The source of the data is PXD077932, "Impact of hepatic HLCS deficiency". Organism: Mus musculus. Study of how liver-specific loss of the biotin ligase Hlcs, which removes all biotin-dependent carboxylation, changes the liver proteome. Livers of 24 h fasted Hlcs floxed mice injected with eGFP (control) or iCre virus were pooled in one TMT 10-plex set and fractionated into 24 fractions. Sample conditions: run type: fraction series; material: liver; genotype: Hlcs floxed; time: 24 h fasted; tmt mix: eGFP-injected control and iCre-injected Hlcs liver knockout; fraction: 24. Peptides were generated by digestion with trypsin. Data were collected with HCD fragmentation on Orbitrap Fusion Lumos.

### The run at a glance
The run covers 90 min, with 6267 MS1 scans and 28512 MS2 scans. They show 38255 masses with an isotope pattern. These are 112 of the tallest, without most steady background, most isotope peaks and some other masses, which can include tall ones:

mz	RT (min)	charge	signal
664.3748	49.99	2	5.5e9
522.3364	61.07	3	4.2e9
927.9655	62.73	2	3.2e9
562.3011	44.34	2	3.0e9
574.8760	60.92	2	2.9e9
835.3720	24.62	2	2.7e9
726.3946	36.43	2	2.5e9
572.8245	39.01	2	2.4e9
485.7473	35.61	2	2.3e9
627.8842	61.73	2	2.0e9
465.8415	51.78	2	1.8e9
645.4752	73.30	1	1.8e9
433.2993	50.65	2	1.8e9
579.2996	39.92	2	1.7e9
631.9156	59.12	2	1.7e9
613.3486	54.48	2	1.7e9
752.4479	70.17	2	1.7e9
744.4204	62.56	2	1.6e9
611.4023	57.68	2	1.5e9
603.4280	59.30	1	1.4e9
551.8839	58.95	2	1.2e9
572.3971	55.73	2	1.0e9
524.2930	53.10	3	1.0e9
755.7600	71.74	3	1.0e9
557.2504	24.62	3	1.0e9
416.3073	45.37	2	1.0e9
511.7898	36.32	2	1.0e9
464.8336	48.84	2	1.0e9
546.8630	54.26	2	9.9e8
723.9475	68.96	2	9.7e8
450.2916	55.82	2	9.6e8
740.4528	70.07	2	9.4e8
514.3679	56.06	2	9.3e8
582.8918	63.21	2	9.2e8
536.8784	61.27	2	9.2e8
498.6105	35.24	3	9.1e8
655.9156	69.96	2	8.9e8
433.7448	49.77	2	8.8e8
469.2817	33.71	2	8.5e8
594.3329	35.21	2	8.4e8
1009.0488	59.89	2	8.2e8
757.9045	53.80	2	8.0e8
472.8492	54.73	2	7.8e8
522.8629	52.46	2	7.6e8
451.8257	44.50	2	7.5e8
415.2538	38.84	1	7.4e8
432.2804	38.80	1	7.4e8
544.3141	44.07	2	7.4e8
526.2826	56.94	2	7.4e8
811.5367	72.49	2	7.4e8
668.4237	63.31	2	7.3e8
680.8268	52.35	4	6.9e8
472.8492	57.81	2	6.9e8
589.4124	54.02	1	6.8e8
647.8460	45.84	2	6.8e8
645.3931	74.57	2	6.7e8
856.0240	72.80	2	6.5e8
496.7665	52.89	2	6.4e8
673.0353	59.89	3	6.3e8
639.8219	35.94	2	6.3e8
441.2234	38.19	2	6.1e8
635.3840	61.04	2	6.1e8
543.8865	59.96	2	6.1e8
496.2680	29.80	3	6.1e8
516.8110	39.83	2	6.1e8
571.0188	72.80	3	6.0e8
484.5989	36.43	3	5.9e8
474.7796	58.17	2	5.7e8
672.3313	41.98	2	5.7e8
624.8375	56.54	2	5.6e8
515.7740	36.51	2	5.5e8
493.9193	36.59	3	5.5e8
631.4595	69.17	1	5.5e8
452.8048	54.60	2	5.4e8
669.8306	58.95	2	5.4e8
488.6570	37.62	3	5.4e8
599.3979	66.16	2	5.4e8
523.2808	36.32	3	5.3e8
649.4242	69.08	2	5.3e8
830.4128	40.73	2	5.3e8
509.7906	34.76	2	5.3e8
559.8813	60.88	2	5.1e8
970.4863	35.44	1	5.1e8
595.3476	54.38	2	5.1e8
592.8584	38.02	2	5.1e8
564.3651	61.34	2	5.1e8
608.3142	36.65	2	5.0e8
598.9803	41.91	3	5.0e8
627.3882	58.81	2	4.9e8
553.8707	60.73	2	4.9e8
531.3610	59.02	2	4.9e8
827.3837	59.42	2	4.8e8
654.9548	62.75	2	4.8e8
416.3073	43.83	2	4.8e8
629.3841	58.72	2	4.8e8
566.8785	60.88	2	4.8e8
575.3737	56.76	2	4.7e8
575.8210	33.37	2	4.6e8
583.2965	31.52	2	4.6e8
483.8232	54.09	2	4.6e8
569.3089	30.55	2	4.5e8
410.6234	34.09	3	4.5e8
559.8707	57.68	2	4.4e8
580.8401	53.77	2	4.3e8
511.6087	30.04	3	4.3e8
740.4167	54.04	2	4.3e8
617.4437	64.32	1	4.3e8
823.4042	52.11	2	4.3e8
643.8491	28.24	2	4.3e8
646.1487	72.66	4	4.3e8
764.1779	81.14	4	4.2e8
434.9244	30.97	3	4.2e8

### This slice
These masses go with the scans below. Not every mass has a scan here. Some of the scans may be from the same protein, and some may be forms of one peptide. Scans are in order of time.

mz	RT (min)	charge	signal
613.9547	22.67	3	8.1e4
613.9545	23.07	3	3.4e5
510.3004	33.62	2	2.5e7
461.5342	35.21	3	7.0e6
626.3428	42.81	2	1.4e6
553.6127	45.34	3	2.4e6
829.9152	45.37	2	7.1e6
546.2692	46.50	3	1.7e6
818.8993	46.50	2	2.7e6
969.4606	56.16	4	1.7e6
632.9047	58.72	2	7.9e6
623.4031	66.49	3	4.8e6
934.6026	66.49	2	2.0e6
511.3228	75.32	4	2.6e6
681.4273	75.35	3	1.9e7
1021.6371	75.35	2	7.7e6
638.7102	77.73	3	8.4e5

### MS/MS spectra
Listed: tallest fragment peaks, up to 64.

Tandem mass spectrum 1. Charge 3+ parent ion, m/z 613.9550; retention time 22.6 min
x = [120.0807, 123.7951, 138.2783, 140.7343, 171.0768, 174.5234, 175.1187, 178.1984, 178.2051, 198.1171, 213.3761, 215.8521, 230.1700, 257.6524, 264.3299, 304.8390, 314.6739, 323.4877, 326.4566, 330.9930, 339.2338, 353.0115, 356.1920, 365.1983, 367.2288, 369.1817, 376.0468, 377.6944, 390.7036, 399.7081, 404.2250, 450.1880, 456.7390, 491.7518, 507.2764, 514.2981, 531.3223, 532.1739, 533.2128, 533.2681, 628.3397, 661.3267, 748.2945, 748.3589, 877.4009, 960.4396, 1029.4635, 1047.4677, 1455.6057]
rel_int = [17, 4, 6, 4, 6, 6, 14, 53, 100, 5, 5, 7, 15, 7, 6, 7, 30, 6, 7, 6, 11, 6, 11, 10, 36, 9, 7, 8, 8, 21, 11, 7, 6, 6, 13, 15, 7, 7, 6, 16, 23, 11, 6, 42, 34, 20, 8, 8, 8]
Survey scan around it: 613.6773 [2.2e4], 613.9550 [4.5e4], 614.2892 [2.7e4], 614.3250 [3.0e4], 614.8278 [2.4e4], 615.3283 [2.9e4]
Best candidate: [+229.1629]-HFNTSM[+15.9949]ESQETQR
Match probability: 99%
From: Immunity-related GTPase family M protein 2 (Irgm2, A0A140LIF8)
Explained peaks: 120.0807 F immonium | 175.1187 y1 | 230.1700 intact tag | 257.6524 b2²⁺ | 314.6739 b3²⁺ | 339.2338 a1 | 356.1920 b4-H2O²⁺ | 365.1983 b4²⁺ | 367.2288 b1 | 399.7081 b5-H2O²⁺ | 404.2250 y3 | 514.2981 b2 | 533.2681 y4 | 628.3397 b3 | 661.3267 y5 | 748.3589 y6 | 877.4009 y7 | 960.4396 y8-CH4SO | 1047.4677 y9-CH4SO | 1455.6057 y12-H2O

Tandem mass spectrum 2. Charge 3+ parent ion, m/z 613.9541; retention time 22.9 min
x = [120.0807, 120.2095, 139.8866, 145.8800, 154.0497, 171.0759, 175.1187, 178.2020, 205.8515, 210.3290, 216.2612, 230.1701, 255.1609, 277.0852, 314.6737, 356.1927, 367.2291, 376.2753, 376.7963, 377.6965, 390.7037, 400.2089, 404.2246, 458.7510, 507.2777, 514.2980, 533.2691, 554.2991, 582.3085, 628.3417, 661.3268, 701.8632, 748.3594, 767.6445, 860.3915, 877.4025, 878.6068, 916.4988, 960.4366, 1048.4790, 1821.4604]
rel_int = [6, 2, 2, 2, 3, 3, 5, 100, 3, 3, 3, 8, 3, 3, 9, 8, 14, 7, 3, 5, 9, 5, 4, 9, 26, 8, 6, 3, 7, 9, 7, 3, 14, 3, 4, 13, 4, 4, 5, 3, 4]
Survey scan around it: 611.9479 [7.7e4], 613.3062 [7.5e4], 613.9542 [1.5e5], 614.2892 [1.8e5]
Same precursor as scan 1 and at about the same time. Shared peaks include that scan's b3, b3²⁺, y1, y3, y4, y5, y6 and y7.
Best candidate: [+229.1629]-HFNTSM[+15.9949]ESQETQR
Match probability: 99%
From: Immunity-related GTPase family M protein 2 (Irgm2, A0A140LIF8)
Explained peaks: 120.0807 F immonium | 175.1187 y1 | 230.1701 intact tag | 314.6737 b3²⁺ | 356.1927 b4-H2O²⁺ | 367.2291 b1 | 404.2246 y3 | 514.2980 b2 | 533.2691 y4 | 628.3417 b3 | 661.3268 y5 | 748.3594 y6 | 877.4025 y7 | 960.4366 y8-CH4SO

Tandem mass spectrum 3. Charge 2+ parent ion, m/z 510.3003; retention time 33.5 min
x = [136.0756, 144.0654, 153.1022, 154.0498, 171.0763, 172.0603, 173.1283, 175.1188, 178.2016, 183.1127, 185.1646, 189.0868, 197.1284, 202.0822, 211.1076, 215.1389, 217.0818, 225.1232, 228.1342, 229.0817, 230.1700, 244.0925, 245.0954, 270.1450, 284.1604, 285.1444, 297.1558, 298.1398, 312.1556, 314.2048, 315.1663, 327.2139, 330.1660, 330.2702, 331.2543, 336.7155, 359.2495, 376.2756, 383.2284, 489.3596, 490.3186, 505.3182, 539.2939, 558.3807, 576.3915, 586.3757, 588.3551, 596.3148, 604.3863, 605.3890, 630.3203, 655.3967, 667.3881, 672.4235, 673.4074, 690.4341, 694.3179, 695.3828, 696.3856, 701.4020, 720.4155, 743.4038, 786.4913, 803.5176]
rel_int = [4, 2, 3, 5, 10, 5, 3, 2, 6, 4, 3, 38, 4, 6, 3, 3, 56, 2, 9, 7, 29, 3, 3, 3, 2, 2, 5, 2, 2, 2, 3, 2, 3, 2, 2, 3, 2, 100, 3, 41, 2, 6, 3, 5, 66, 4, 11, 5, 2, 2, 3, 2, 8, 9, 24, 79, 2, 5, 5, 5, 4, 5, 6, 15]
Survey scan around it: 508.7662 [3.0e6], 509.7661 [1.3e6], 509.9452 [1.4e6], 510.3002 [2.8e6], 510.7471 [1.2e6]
Best candidate: SEINSLK[+229.1629]
Match probability: 98%
From: Peroxisomal membrane protein PEX14 (Pex14, Q9R0A0)
Explained peaks: 189.0868 a2 | 202.0822 int(NS) | 217.0818 b2 | 228.1342 int(IN) | 230.1700 intact tag | 297.1558 int(INS-H2O) | 312.1556 b3-H2O | 315.1663 int(INS) | 330.1660 b3 | 336.7155 y4-H2O²⁺ | 359.2495 y1-NH3 | 376.2756 y1 | 489.3596 y2 | 558.3807 y3-H2O | 576.3915 y3 | 672.4235 y4-H2O | 673.4074 y4-NH3 | 690.4341 y4 | 786.4913 y5-NH3 | 803.5176 y5

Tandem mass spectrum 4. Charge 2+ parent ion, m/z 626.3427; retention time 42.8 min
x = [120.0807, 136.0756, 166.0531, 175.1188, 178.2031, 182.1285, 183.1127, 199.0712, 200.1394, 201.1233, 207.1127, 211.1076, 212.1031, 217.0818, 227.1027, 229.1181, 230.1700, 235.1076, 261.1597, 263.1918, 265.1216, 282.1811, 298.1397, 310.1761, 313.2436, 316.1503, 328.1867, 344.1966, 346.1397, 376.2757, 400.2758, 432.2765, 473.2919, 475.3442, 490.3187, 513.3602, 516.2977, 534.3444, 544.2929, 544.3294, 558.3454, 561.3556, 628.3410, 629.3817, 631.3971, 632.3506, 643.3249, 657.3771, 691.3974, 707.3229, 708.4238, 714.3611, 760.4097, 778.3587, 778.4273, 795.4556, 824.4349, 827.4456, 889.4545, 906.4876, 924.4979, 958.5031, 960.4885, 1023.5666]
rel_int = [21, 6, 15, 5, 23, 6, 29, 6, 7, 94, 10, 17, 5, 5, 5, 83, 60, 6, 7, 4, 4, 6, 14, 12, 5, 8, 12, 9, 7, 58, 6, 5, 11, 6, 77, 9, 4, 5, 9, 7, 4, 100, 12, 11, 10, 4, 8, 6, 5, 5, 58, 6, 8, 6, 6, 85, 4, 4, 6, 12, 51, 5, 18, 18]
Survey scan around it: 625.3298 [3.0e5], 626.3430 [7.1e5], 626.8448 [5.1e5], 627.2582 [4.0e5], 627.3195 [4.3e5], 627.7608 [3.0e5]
Best candidate: EVVESFANK[+229.1629]
Match probability: 99%
From: E3 SUMO-protein ligase RanBP2 (Ranbp2, Q9ERU9)
Explained peaks: 120.0807 F immonium | 199.0712 int(ES-H2O) | 201.1233 a2 | 207.1127 int(SF-CO) | 211.1076 b2-H2O | 217.0818 int(ES) | 229.1181 b2 | 230.1700 intact tag | 235.1076 int(SF) | 298.1397 int(VES-H2O) | 310.1761 b3-H2O | 316.1503 int(VES) | 328.1867 b3 | 376.2757 y1 | 473.2919 y2-NH3 | 490.3187 y2 | 544.3294 y3-NH3 | 561.3556 y3 | 691.3974 y4-NH3 | 708.4238 y4 | 778.4273 y5-NH3 | 795.4556 y5 | 906.4876 y6-H2O | 924.4979 y6 | 1023.5666 y7

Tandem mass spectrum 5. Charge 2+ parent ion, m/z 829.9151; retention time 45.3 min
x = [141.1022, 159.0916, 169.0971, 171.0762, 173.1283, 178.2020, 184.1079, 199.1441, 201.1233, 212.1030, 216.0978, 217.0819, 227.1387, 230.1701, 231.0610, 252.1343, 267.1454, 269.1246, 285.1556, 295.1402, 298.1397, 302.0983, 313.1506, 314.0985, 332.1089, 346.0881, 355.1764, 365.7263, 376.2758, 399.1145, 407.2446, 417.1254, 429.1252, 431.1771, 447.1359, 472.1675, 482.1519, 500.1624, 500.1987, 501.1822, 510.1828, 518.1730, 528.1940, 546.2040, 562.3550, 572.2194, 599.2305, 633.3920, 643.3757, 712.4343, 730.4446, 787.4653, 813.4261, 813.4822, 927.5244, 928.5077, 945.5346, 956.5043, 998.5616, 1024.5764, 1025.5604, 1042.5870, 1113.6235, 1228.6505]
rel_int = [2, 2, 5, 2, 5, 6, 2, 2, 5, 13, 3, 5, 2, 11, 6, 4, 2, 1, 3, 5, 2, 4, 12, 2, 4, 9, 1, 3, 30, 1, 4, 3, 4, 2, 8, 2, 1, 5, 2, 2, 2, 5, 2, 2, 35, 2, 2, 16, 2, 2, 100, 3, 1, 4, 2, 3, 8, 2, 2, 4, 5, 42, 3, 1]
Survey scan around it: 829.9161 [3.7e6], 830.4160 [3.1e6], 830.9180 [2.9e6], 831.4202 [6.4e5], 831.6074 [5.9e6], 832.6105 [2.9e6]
Best candidate: VTDDDAPNTPAWK[+229.1629]
Match probability: 99%
From: Cadherin-1 (Cdh1, P09803)
Explained peaks: 141.1022 int(AP-CO) | 159.0916 W immonium | 169.0971 int(AP) | 173.1283 a2 | 184.1079 int(PN-CO) | 201.1233 b2 | 212.1030 int(PN) | 216.0978 int(NT) | 217.0819 int(TD) | 230.1701 intact tag | 231.0610 int(DD) | 295.1402 int(PNT-H2O) | 298.1397 b3-H2O | 302.0983 int(DDA) | 313.1506 int(PNT) | 314.0985 int(TDD-H2O) | 332.1089 int(TDD) | 346.0881 int(DDD) | 355.1764 int(PAW) | 376.2758 y1 | 417.1254 int(DDDA) | 431.1771 b4 | 447.1359 int(TDDD) | 528.1940 b5-H2O | 546.2040 b5 | 562.3550 y2 | 599.2305 b6-H2O | 633.3920 y3 | 712.4343 y4-H2O | 730.4446 y4 | 813.4822 y5-H2O | 927.5244 y6-H2O | 928.5077 y6-NH3 | 945.5346 y6 | 1024.5764 y7-H2O | 1025.5604 y7-NH3 | 1042.5870 y7 | 1113.6235 y8 | 1228.6505 y9

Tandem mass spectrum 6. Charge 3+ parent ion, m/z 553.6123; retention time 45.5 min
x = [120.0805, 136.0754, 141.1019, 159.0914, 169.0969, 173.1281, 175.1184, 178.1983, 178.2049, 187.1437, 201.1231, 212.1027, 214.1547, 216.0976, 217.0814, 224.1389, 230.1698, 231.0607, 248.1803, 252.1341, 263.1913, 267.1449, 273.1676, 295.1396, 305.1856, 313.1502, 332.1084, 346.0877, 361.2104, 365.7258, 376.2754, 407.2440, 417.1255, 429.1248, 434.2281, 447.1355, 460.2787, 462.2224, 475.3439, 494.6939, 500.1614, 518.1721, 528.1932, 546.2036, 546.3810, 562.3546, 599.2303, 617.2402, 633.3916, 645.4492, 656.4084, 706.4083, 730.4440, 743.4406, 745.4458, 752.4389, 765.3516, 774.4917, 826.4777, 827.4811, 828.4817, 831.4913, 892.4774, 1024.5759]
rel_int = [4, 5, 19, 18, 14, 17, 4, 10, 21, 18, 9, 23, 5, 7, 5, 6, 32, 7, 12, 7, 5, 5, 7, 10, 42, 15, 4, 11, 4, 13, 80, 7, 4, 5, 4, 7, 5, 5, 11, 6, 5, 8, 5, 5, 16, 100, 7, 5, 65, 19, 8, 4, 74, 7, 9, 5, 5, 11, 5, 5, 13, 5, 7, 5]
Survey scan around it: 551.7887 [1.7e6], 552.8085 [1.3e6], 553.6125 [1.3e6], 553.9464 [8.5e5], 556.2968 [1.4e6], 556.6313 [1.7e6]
The same neutral mass as scan 5, in a different charge state and at about the same time. Shared peaks include scan 5's b2, b5, y1, y2, y3 and y4.
Best candidate: VTDDDAPNTPAWK[+229.1629]
Match probability: 99%
From: Cadherin-1 (Cdh1, P09803)
Explained peaks: 141.1019 int(AP-CO) | 159.0914 W immonium | 169.0969 int(AP) | 173.1281 a2 | 201.1231 b2 | 212.1027 int(PN) | 216.0976 int(NT) | 217.0814 int(TD) | 230.1698 intact tag | 231.0607 int(DD) | 273.1676 y2-NH3²⁺ | 295.1396 int(PNT-H2O) | 313.1502 int(PNT) | 332.1084 int(TDD) | 346.0877 int(DDD) | 365.7258 y4²⁺ | 376.2754 y1 | 407.2440 y5-H2O²⁺ | 417.1255 int(DDDA) | 447.1355 int(TDDD) | 528.1932 b5-H2O | 546.2036 b5 | 562.3546 y2 | 599.2303 b6-H2O | 617.2402 b6 | 633.3916 y3 | 730.4440 y4 | 831.4913 y5 | 1024.5759 y7-H2O

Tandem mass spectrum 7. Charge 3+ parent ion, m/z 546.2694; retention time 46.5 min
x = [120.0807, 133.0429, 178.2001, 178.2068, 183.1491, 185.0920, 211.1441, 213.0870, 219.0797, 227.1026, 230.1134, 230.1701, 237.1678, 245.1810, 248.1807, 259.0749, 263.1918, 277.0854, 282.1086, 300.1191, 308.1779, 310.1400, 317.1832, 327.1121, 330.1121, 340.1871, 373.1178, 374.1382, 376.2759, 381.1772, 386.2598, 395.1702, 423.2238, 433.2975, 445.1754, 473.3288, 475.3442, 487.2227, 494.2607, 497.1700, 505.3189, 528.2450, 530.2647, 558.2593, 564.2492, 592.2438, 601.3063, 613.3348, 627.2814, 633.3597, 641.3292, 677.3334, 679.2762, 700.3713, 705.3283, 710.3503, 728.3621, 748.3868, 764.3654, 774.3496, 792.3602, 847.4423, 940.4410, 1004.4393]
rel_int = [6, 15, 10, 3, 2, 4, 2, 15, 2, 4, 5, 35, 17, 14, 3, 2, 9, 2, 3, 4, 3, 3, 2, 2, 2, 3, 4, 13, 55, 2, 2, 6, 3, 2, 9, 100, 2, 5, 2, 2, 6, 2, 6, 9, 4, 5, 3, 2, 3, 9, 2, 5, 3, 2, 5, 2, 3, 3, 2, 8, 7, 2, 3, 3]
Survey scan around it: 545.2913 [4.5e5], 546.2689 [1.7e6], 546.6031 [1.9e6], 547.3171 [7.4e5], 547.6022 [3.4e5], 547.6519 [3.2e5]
Best candidate: LPEM[+15.9949]AFSPDC[+57.0215]PK[+229.1629]
Match probability: 99%
From: Ubiquitin-like modifier-activating enzyme ATG7 (Atg7, Q9D906)
Explained peaks: 120.0807 F immonium | 133.0429 C(cam) immonium | 183.1491 a2 | 185.0920 int(SP) | 211.1441 b2 | 213.0870 int(PD) | 219.0797 int(M[+15.9949]A) | 227.1026 int(PE) | 230.1701 intact tag | 237.1678 y2²⁺ | 259.0749 int(EM[+15.9949]-H2O) | 277.0854 int(EM[+15.9949]) | 282.1086 int(SPD-H2O) | 300.1191 int(SPD) | 317.1832 y3²⁺ | 340.1871 b3 | 373.1178 int(PDC[+57.0215]) | 374.1382 int(PEM[+15.9949]) | 376.2759 y1 | 423.2238 y5²⁺ | 445.1754 int(PEM[+15.9949]A) | 473.3288 y2 | 487.2227 b4 | 494.2607 b5-CH4SO | 530.2647 a5 | 558.2593 b5 | 592.2438 int(PEM[+15.9949]AF) | 633.3597 y3 | 641.3292 b6-CH4SO | 677.3334 a6 | 679.2762 int(PEM[+15.9949]AFS) | 705.3283 b6 | 728.3621 b7-CH4SO | 748.3868 y4 | 764.3654 a7 | 774.3496 b7-H2O | 792.3602 b7 | 940.4410 b9-CH4SO | 1004.4393 b9

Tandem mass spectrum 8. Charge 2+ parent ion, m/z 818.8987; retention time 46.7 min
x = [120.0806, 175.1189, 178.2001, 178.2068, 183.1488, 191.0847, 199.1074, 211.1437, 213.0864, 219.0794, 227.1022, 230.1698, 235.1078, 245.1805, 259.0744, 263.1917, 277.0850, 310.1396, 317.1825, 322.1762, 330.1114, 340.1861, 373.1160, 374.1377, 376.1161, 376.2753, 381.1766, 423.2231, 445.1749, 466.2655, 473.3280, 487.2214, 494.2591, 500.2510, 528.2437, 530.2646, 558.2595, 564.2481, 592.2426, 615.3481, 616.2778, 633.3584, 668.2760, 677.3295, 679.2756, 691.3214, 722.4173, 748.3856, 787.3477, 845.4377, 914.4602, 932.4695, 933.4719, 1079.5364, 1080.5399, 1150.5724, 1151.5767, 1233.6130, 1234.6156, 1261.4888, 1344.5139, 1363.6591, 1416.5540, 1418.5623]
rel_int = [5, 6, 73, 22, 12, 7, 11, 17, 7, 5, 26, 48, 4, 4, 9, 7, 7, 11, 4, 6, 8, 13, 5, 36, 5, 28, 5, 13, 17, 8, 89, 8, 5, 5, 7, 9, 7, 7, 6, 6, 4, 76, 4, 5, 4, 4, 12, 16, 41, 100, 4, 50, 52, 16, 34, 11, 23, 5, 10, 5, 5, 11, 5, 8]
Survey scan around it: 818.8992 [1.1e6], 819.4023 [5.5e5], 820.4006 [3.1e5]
Same neutral mass as scan 7, in a different charge state and at about the same time. Recurring here: scan 7's b2, b3, b4, b5, y1, y2, y3 and y4.
Best candidate: LPEM[+15.9949]AFSPDC[+57.0215]PK[+229.1629]
Match probability: 99%
From: Ubiquitin-like modifier-activating enzyme ATG7 (Atg7, Q9D906)
Explained peaks: 120.0806 F immonium | 183.1488 a2 | 191.0847 int(M[+15.9949]A-CO) | 199.1074 int(PE-CO) | 211.1437 b2 | 213.0864 int(PD) | 219.0794 int(M[+15.9949]A) | 227.1022 int(PE) | 230.1698 intact tag | 235.1078 int(FS) | 259.0744 int(EM[+15.9949]-H2O) | 277.0850 int(EM[+15.9949]) | 322.1762 b3-H2O | 340.1861 b3 | 373.1160 int(PDC[+57.0215]) | 374.1377 int(PEM[+15.9949]) | 376.2753 y1 | 423.2231 b4-CH4SO | 445.1749 int(PEM[+15.9949]A) | 473.3280 y2 | 487.2214 b4 | 494.2591 b5-CH4SO | 530.2646 a5 | 558.2595 b5 | 592.2426 int(PEM[+15.9949]AF) | 615.3481 y3-H2O | 633.3584 y3 | 679.2756 int(PEM[+15.9949]AFS) | 748.3856 y4 | 845.4377 y5 | 914.4602 y6-H2O | 932.4695 y6 | 933.4719 y6 M+1 | 1079.5364 y7 | 1150.5724 y8 | 1233.6130 y9-CH4SO

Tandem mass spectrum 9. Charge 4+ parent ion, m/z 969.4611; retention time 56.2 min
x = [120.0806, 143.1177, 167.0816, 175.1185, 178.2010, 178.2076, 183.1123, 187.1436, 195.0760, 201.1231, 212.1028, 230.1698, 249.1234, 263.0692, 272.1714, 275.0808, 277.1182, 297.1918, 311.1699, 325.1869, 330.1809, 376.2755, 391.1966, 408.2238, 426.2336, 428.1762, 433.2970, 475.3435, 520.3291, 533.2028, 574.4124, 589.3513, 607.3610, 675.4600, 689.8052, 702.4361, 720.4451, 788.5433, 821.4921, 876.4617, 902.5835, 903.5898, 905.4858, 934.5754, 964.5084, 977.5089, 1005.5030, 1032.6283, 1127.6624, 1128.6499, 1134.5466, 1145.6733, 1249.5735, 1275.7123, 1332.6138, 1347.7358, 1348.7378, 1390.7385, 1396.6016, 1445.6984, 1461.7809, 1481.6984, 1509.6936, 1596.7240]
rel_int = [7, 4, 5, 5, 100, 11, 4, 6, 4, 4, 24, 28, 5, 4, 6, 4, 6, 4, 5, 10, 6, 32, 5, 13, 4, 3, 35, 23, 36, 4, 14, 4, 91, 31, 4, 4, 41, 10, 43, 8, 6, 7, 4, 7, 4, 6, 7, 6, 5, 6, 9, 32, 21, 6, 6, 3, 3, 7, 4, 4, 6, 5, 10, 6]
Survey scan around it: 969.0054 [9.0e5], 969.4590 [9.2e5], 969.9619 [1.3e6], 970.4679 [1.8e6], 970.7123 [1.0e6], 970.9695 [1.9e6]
Best candidate: STSENK[+229.1629]EEDM[+15.9949]LSGTEADAGC[+57.0215]GLSDPNLTLSSGK[+229.1629]
Match probability: 99%
From: Leucine-rich repeat-containing protein 47 (Lrrc47, Q505F5)
Explained peaks: 183.1123 int(LS-H2O) | 201.1231 int(LS) | 212.1028 int(PN) | 230.1698 intact tag | 263.0692 int(DM[+15.9949]) | 275.0808 int(GC[+57.0215]G) | 325.1869 int(PNL) | 376.2755 y1 | 426.2336 int(PNLT) | 433.2970 y2 | 520.3291 y3 | 589.3513 y4-H2O | 607.3610 y4 | 689.8052 b10-H2O²⁺ | 702.4361 y5-H2O | 720.4451 y5 | 821.4921 y6 | 876.4617 b6 | 934.5754 y7 | 977.5089 a7 | 1005.5030 b7 | 1127.6624 y9-H2O | 1128.6499 y9-NH3 | 1134.5466 b8 | 1145.6733 y9 | 1249.5735 b9 | 1332.6138 b10-CH4SO | 1347.7358 y11 | 1348.7378 y11 M+1 | 1396.6016 b10 | 1445.6984 b11-CH4SO | 1481.6984 a11 | 1509.6936 b11 | 1596.7240 b12

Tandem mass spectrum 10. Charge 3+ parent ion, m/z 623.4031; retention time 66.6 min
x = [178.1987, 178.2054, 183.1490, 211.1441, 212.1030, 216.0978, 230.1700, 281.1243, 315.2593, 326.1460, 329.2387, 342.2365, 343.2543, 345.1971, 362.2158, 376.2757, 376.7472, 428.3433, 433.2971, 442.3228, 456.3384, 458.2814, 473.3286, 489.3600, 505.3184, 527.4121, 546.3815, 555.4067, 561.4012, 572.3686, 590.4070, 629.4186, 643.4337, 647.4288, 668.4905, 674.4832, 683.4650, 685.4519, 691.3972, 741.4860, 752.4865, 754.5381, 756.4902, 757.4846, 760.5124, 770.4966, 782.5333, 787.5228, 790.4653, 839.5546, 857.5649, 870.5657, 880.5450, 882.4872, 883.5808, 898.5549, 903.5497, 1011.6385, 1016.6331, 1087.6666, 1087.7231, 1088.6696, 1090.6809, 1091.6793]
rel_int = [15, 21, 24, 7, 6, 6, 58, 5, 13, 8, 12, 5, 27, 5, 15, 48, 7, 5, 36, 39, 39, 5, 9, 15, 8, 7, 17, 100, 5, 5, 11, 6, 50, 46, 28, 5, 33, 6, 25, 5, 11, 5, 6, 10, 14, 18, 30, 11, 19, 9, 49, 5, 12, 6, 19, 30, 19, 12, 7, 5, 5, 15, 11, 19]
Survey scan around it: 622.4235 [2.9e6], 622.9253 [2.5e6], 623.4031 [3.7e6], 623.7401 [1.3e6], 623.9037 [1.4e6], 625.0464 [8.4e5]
Best candidate: [+229.1629]-VIIQSQLPIGTLK[+229.1629]
Match probability: 99%
From: Macrophage colony-stimulating factor 1 receptor (Csf1r, P09581)
Explained peaks: 183.1490 int(LP-CO) | 211.1441 int(LP) | 216.0978 int(QS) | 230.1700 intact tag | 329.2387 b1 | 376.2757 y1 | 442.3228 b2 | 489.3600 y2 | 527.4121 a3 | 555.4067 b3 | 590.4070 y3 | 629.4186 y4-H2O | 647.4288 y4 | 683.4650 b4 | 752.4865 b5-H2O | 760.5124 y5 | 770.4966 b5 | 839.5546 y6-H2O | 857.5649 y6 | 870.5657 a6 | 880.5450 b6-H2O | 898.5549 b6 | 1011.6385 b7 | 1090.6809 b8-H2O

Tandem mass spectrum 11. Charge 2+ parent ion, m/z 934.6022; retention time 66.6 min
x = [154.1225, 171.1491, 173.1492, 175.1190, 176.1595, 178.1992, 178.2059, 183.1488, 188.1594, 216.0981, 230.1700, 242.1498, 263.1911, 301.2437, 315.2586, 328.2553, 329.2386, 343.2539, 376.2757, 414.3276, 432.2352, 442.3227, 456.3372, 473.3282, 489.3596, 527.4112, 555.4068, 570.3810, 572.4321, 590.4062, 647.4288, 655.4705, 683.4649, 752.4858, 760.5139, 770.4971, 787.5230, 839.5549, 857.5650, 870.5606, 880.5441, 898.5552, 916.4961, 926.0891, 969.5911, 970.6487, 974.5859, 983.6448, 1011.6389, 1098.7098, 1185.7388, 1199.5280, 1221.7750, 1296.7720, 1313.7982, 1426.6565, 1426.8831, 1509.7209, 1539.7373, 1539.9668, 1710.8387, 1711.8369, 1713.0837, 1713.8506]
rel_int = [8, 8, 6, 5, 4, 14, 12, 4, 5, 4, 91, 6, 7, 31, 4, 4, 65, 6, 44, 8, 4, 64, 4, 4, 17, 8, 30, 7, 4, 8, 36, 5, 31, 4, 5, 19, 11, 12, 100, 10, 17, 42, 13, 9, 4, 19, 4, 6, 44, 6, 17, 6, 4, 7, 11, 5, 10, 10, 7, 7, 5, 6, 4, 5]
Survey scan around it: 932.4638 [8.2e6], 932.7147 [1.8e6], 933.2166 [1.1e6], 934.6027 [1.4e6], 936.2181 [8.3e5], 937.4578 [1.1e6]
Same neutral mass as scan 10, at another charge and at about the same time. The peaks in common include scan 10's b6, b7, y1, y2, y3, y4, y5 and y6.
Best candidate: [+229.1629]-VIIQSQLPIGTLK[+229.1629]
Match probability: 99%
From: Macrophage colony-stimulating factor 1 receptor (Csf1r, P09581)
Explained peaks: 216.0981 int(QS) | 230.1700 intact tag | 242.1498 int(IQ) | 301.2437 a1 | 329.2386 b1 | 376.2757 y1 | 414.3276 a2 | 442.3227 b2 | 489.3596 y2 | 527.4112 a3 | 555.4068 b3 | 590.4062 y3 | 647.4288 y4 | 655.4705 a4 | 683.4649 b4 | 752.4858 b5-H2O | 760.5139 y5 | 770.4971 b5 | 839.5549 y6-H2O | 857.5650 y6 | 870.5606 a6 | 880.5441 b6-H2O | 898.5552 b6 | 926.0891 parent-NH3²⁺ | 970.6487 y7 | 983.6448 a7 | 1011.6389 b7 | 1098.7098 y8 | 1185.7388 y9 | 1221.7750 b9 | 1296.7720 y10-NH3 | 1313.7982 y10 | 1426.8831 y11 | 1539.9668 y12

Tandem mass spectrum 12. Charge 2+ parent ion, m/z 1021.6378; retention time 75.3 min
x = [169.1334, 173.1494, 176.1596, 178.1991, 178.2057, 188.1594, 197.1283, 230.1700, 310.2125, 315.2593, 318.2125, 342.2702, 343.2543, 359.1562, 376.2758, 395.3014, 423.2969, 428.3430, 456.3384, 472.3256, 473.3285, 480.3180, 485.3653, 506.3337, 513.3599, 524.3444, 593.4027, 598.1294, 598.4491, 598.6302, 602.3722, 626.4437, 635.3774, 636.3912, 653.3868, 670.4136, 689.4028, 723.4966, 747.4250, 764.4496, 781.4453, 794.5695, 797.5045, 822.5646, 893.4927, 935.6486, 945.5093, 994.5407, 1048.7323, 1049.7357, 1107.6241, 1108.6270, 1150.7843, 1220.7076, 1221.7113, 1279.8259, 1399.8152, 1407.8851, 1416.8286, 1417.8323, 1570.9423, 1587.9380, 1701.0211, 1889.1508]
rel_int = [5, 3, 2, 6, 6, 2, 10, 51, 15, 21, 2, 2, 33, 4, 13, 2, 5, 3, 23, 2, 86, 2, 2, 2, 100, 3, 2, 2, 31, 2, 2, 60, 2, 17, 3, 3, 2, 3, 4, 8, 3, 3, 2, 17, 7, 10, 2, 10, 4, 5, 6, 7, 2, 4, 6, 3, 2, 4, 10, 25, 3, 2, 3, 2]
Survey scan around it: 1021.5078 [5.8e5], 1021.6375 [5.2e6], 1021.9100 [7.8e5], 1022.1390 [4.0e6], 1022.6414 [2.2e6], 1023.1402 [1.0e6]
Best candidate: [+229.1629]-ILGIPVIITEQYPK[+229.1629]
Match probability: 99%
From: Isochorismatase domain-containing protein 1 (Isoc1, Q91V64)
Explained peaks: 169.1334 int(PV-CO) | 197.1283 int(PV) | 230.1700 intact tag | 310.2125 int(IPV) | 315.2593 a1 | 343.2543 b1 | 359.1562 int(TEQ) | 376.2758 y1 | 423.2969 int(IPVI) | 428.3430 a2 | 456.3384 b2 | 473.3285 y2 | 485.3653 a3 | 513.3599 b3 | 524.3444 int(PVIIT) | 598.4491 a4 | 626.4437 b4 | 636.3912 y3 | 653.3868 int(PVIITE) | 723.4966 b5 | 747.4250 y4-NH3 | 764.4496 y4 | 794.5695 a6 | 822.5646 b6 | 893.4927 y5 | 935.6486 b7 | 994.5407 y6 | 1048.7323 b8 | 1049.7357 b8 M+1 | 1107.6241 y7 | 1108.6270 y7 M+1 | 1220.7076 y8 | 1221.7113 y8 M+1 | 1399.8152 y10-NH3 | 1416.8286 y10

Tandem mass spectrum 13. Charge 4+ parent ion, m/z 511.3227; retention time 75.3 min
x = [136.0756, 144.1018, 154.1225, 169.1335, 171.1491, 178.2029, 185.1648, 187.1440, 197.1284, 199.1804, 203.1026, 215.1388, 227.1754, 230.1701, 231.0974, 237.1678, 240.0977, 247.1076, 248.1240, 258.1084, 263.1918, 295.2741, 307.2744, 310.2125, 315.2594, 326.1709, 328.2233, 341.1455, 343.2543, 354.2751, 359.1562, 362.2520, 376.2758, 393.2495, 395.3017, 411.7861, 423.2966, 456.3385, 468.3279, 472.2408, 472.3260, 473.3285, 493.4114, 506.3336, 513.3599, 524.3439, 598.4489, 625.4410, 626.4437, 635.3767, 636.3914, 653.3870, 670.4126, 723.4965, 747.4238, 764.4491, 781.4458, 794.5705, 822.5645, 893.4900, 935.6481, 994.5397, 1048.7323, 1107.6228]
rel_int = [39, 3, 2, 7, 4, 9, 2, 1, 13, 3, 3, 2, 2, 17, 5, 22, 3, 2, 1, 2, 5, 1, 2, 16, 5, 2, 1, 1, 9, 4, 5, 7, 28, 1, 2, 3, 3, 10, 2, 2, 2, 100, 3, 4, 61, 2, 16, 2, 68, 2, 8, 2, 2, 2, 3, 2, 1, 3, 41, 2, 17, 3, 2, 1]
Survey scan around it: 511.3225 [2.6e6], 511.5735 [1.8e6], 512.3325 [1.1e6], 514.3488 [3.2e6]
Same neutral mass as scan 12, in a different charge state and at about the same time. Recurring here: scan 12's b8, y1, y2, y3, y4, y5, y6 and y7.
Best candidate: [+229.1629]-ILGIPVIITEQYPK[+229.1629]
Match probability: 99%
From: Isochorismatase domain-containing protein 1 (Isoc1, Q91V64)
Explained peaks: 136.0756 Y immonium | 169.1335 int(PV-CO) | 187.1440 int(IT-CO) | 197.1284 int(PV) | 199.1804 int(II-CO) | 203.1026 int(TE-CO) | 215.1388 int(IT) | 227.1754 int(II) | 230.1701 intact tag | 231.0974 int(TE) | 237.1678 y2²⁺ | 240.0977 int(EQ-H2O) | 258.1084 int(EQ) | 310.2125 int(IPV) | 315.2594 a1 | 328.2233 int(IIT) | 341.1455 int(TEQ-H2O) | 343.2543 b1 | 359.1562 int(TEQ) | 376.2758 y1 | 423.2966 int(IPVI) | 456.3385 b2 | 472.2408 int(ITEQ) | 473.3285 y2 | 513.3599 b3 | 524.3439 int(PVIIT) | 598.4489 a4 | 626.4437 b4 | 636.3914 y3 | 653.3870 int(PVIITE) | 723.4965 b5 | 747.4238 y4-NH3 | 764.4491 y4 | 794.5705 a6 | 822.5645 b6 | 893.4900 y5 | 935.6481 b7 | 994.5397 y6 | 1048.7323 b8 | 1107.6228 y7

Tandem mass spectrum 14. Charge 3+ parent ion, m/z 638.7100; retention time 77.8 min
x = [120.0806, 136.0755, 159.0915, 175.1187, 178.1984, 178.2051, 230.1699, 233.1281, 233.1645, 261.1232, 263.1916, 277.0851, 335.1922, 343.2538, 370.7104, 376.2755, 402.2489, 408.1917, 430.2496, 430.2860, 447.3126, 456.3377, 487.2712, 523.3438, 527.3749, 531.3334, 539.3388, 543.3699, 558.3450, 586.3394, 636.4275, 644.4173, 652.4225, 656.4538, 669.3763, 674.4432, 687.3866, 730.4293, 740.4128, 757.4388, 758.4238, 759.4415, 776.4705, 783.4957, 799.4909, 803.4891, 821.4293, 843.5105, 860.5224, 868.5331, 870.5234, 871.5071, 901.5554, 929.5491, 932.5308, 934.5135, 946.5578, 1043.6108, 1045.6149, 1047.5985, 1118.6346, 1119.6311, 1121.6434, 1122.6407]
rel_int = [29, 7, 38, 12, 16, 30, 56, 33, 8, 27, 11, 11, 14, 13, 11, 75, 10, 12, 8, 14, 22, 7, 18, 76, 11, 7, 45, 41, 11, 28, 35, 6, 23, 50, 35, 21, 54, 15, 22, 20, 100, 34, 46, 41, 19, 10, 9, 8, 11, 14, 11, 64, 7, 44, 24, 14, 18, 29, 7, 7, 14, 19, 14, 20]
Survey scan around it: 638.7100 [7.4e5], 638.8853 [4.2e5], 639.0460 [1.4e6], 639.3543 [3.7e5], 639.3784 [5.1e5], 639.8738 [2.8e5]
Best candidate: [+229.1629]-AEGVTALPYFLFK[+229.1629]
Match probability: 99%
From: Ubiquitin-like modifier-activating enzyme ATG7 (Atg7, Q9D906)
Explained peaks: 120.0806 F immonium | 136.0755 Y immonium | 230.1699 intact tag | 233.1281 int(PY-CO) | 261.1232 int(PY) | 376.2755 y1 | 408.1917 int(PYF) | 430.2496 b2 | 487.2712 b3 | 523.3438 y2 | 558.3450 a4 | 586.3394 b4 | 636.4275 y3 | 669.3763 b5-H2O | 687.3866 b5 | 730.4293 a6 | 740.4128 b6-H2O | 758.4238 b6 | 783.4957 y4 | 843.5105 a7 | 871.5071 b7 | 946.5578 y5 | 1043.6108 y6

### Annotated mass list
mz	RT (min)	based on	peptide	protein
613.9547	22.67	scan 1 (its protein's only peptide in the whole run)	[+229.1629]-HFNTSM[+15.9949]ESQETQR	Irgm2 (rests on one peptide)
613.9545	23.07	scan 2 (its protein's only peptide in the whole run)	[+229.1629]-HFNTSM[+15.9949]ESQETQR	Irgm2 (rests on one peptide)
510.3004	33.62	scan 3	SEINSLK[+229.1629]	Pex14
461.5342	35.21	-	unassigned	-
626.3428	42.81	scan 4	EVVESFANK[+229.1629]	Ranbp2
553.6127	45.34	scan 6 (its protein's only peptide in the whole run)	VTDDDAPNTPAWK[+229.1629]	Cdh1 (rests on one peptide)
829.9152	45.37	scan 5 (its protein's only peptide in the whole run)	VTDDDAPNTPAWK[+229.1629]	Cdh1 (rests on one peptide)
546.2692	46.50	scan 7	LPEM[+15.9949]AFSPDC[+57.0215]PK[+229.1629]	Atg7
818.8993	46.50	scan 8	LPEM[+15.9949]AFSPDC[+57.0215]PK[+229.1629]	Atg7
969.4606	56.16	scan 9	STSENK[+229.1629]EEDM[+15.9949]LSGTEADAGC[+57.0215]GLSDPNLTLSSGK[+229.1629]	Lrrc47
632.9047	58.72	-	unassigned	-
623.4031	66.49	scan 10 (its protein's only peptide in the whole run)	[+229.1629]-VIIQSQLPIGTLK[+229.1629]	Csf1r (rests on one peptide)
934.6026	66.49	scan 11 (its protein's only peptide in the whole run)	[+229.1629]-VIIQSQLPIGTLK[+229.1629]	Csf1r (rests on one peptide)
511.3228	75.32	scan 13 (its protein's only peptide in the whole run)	[+229.1629]-ILGIPVIITEQYPK[+229.1629]	Isoc1 (rests on one peptide)
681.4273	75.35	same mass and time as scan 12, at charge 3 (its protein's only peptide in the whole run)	[+229.1629]-ILGIPVIITEQYPK[+229.1629]	Isoc1 (rests on one peptide)
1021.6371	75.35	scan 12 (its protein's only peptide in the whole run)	[+229.1629]-ILGIPVIITEQYPK[+229.1629]	Isoc1 (rests on one peptide)
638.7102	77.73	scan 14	[+229.1629]-AEGVTALPYFLFK[+229.1629]	Atg7

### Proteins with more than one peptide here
- Scans 7, 8 and 14: 2 peptides of Ubiquitin-like modifier-activating enzyme ATG7 (Atg7, Q9D906). These scans cover residues 186-198 and 285-296 of its 698 residues.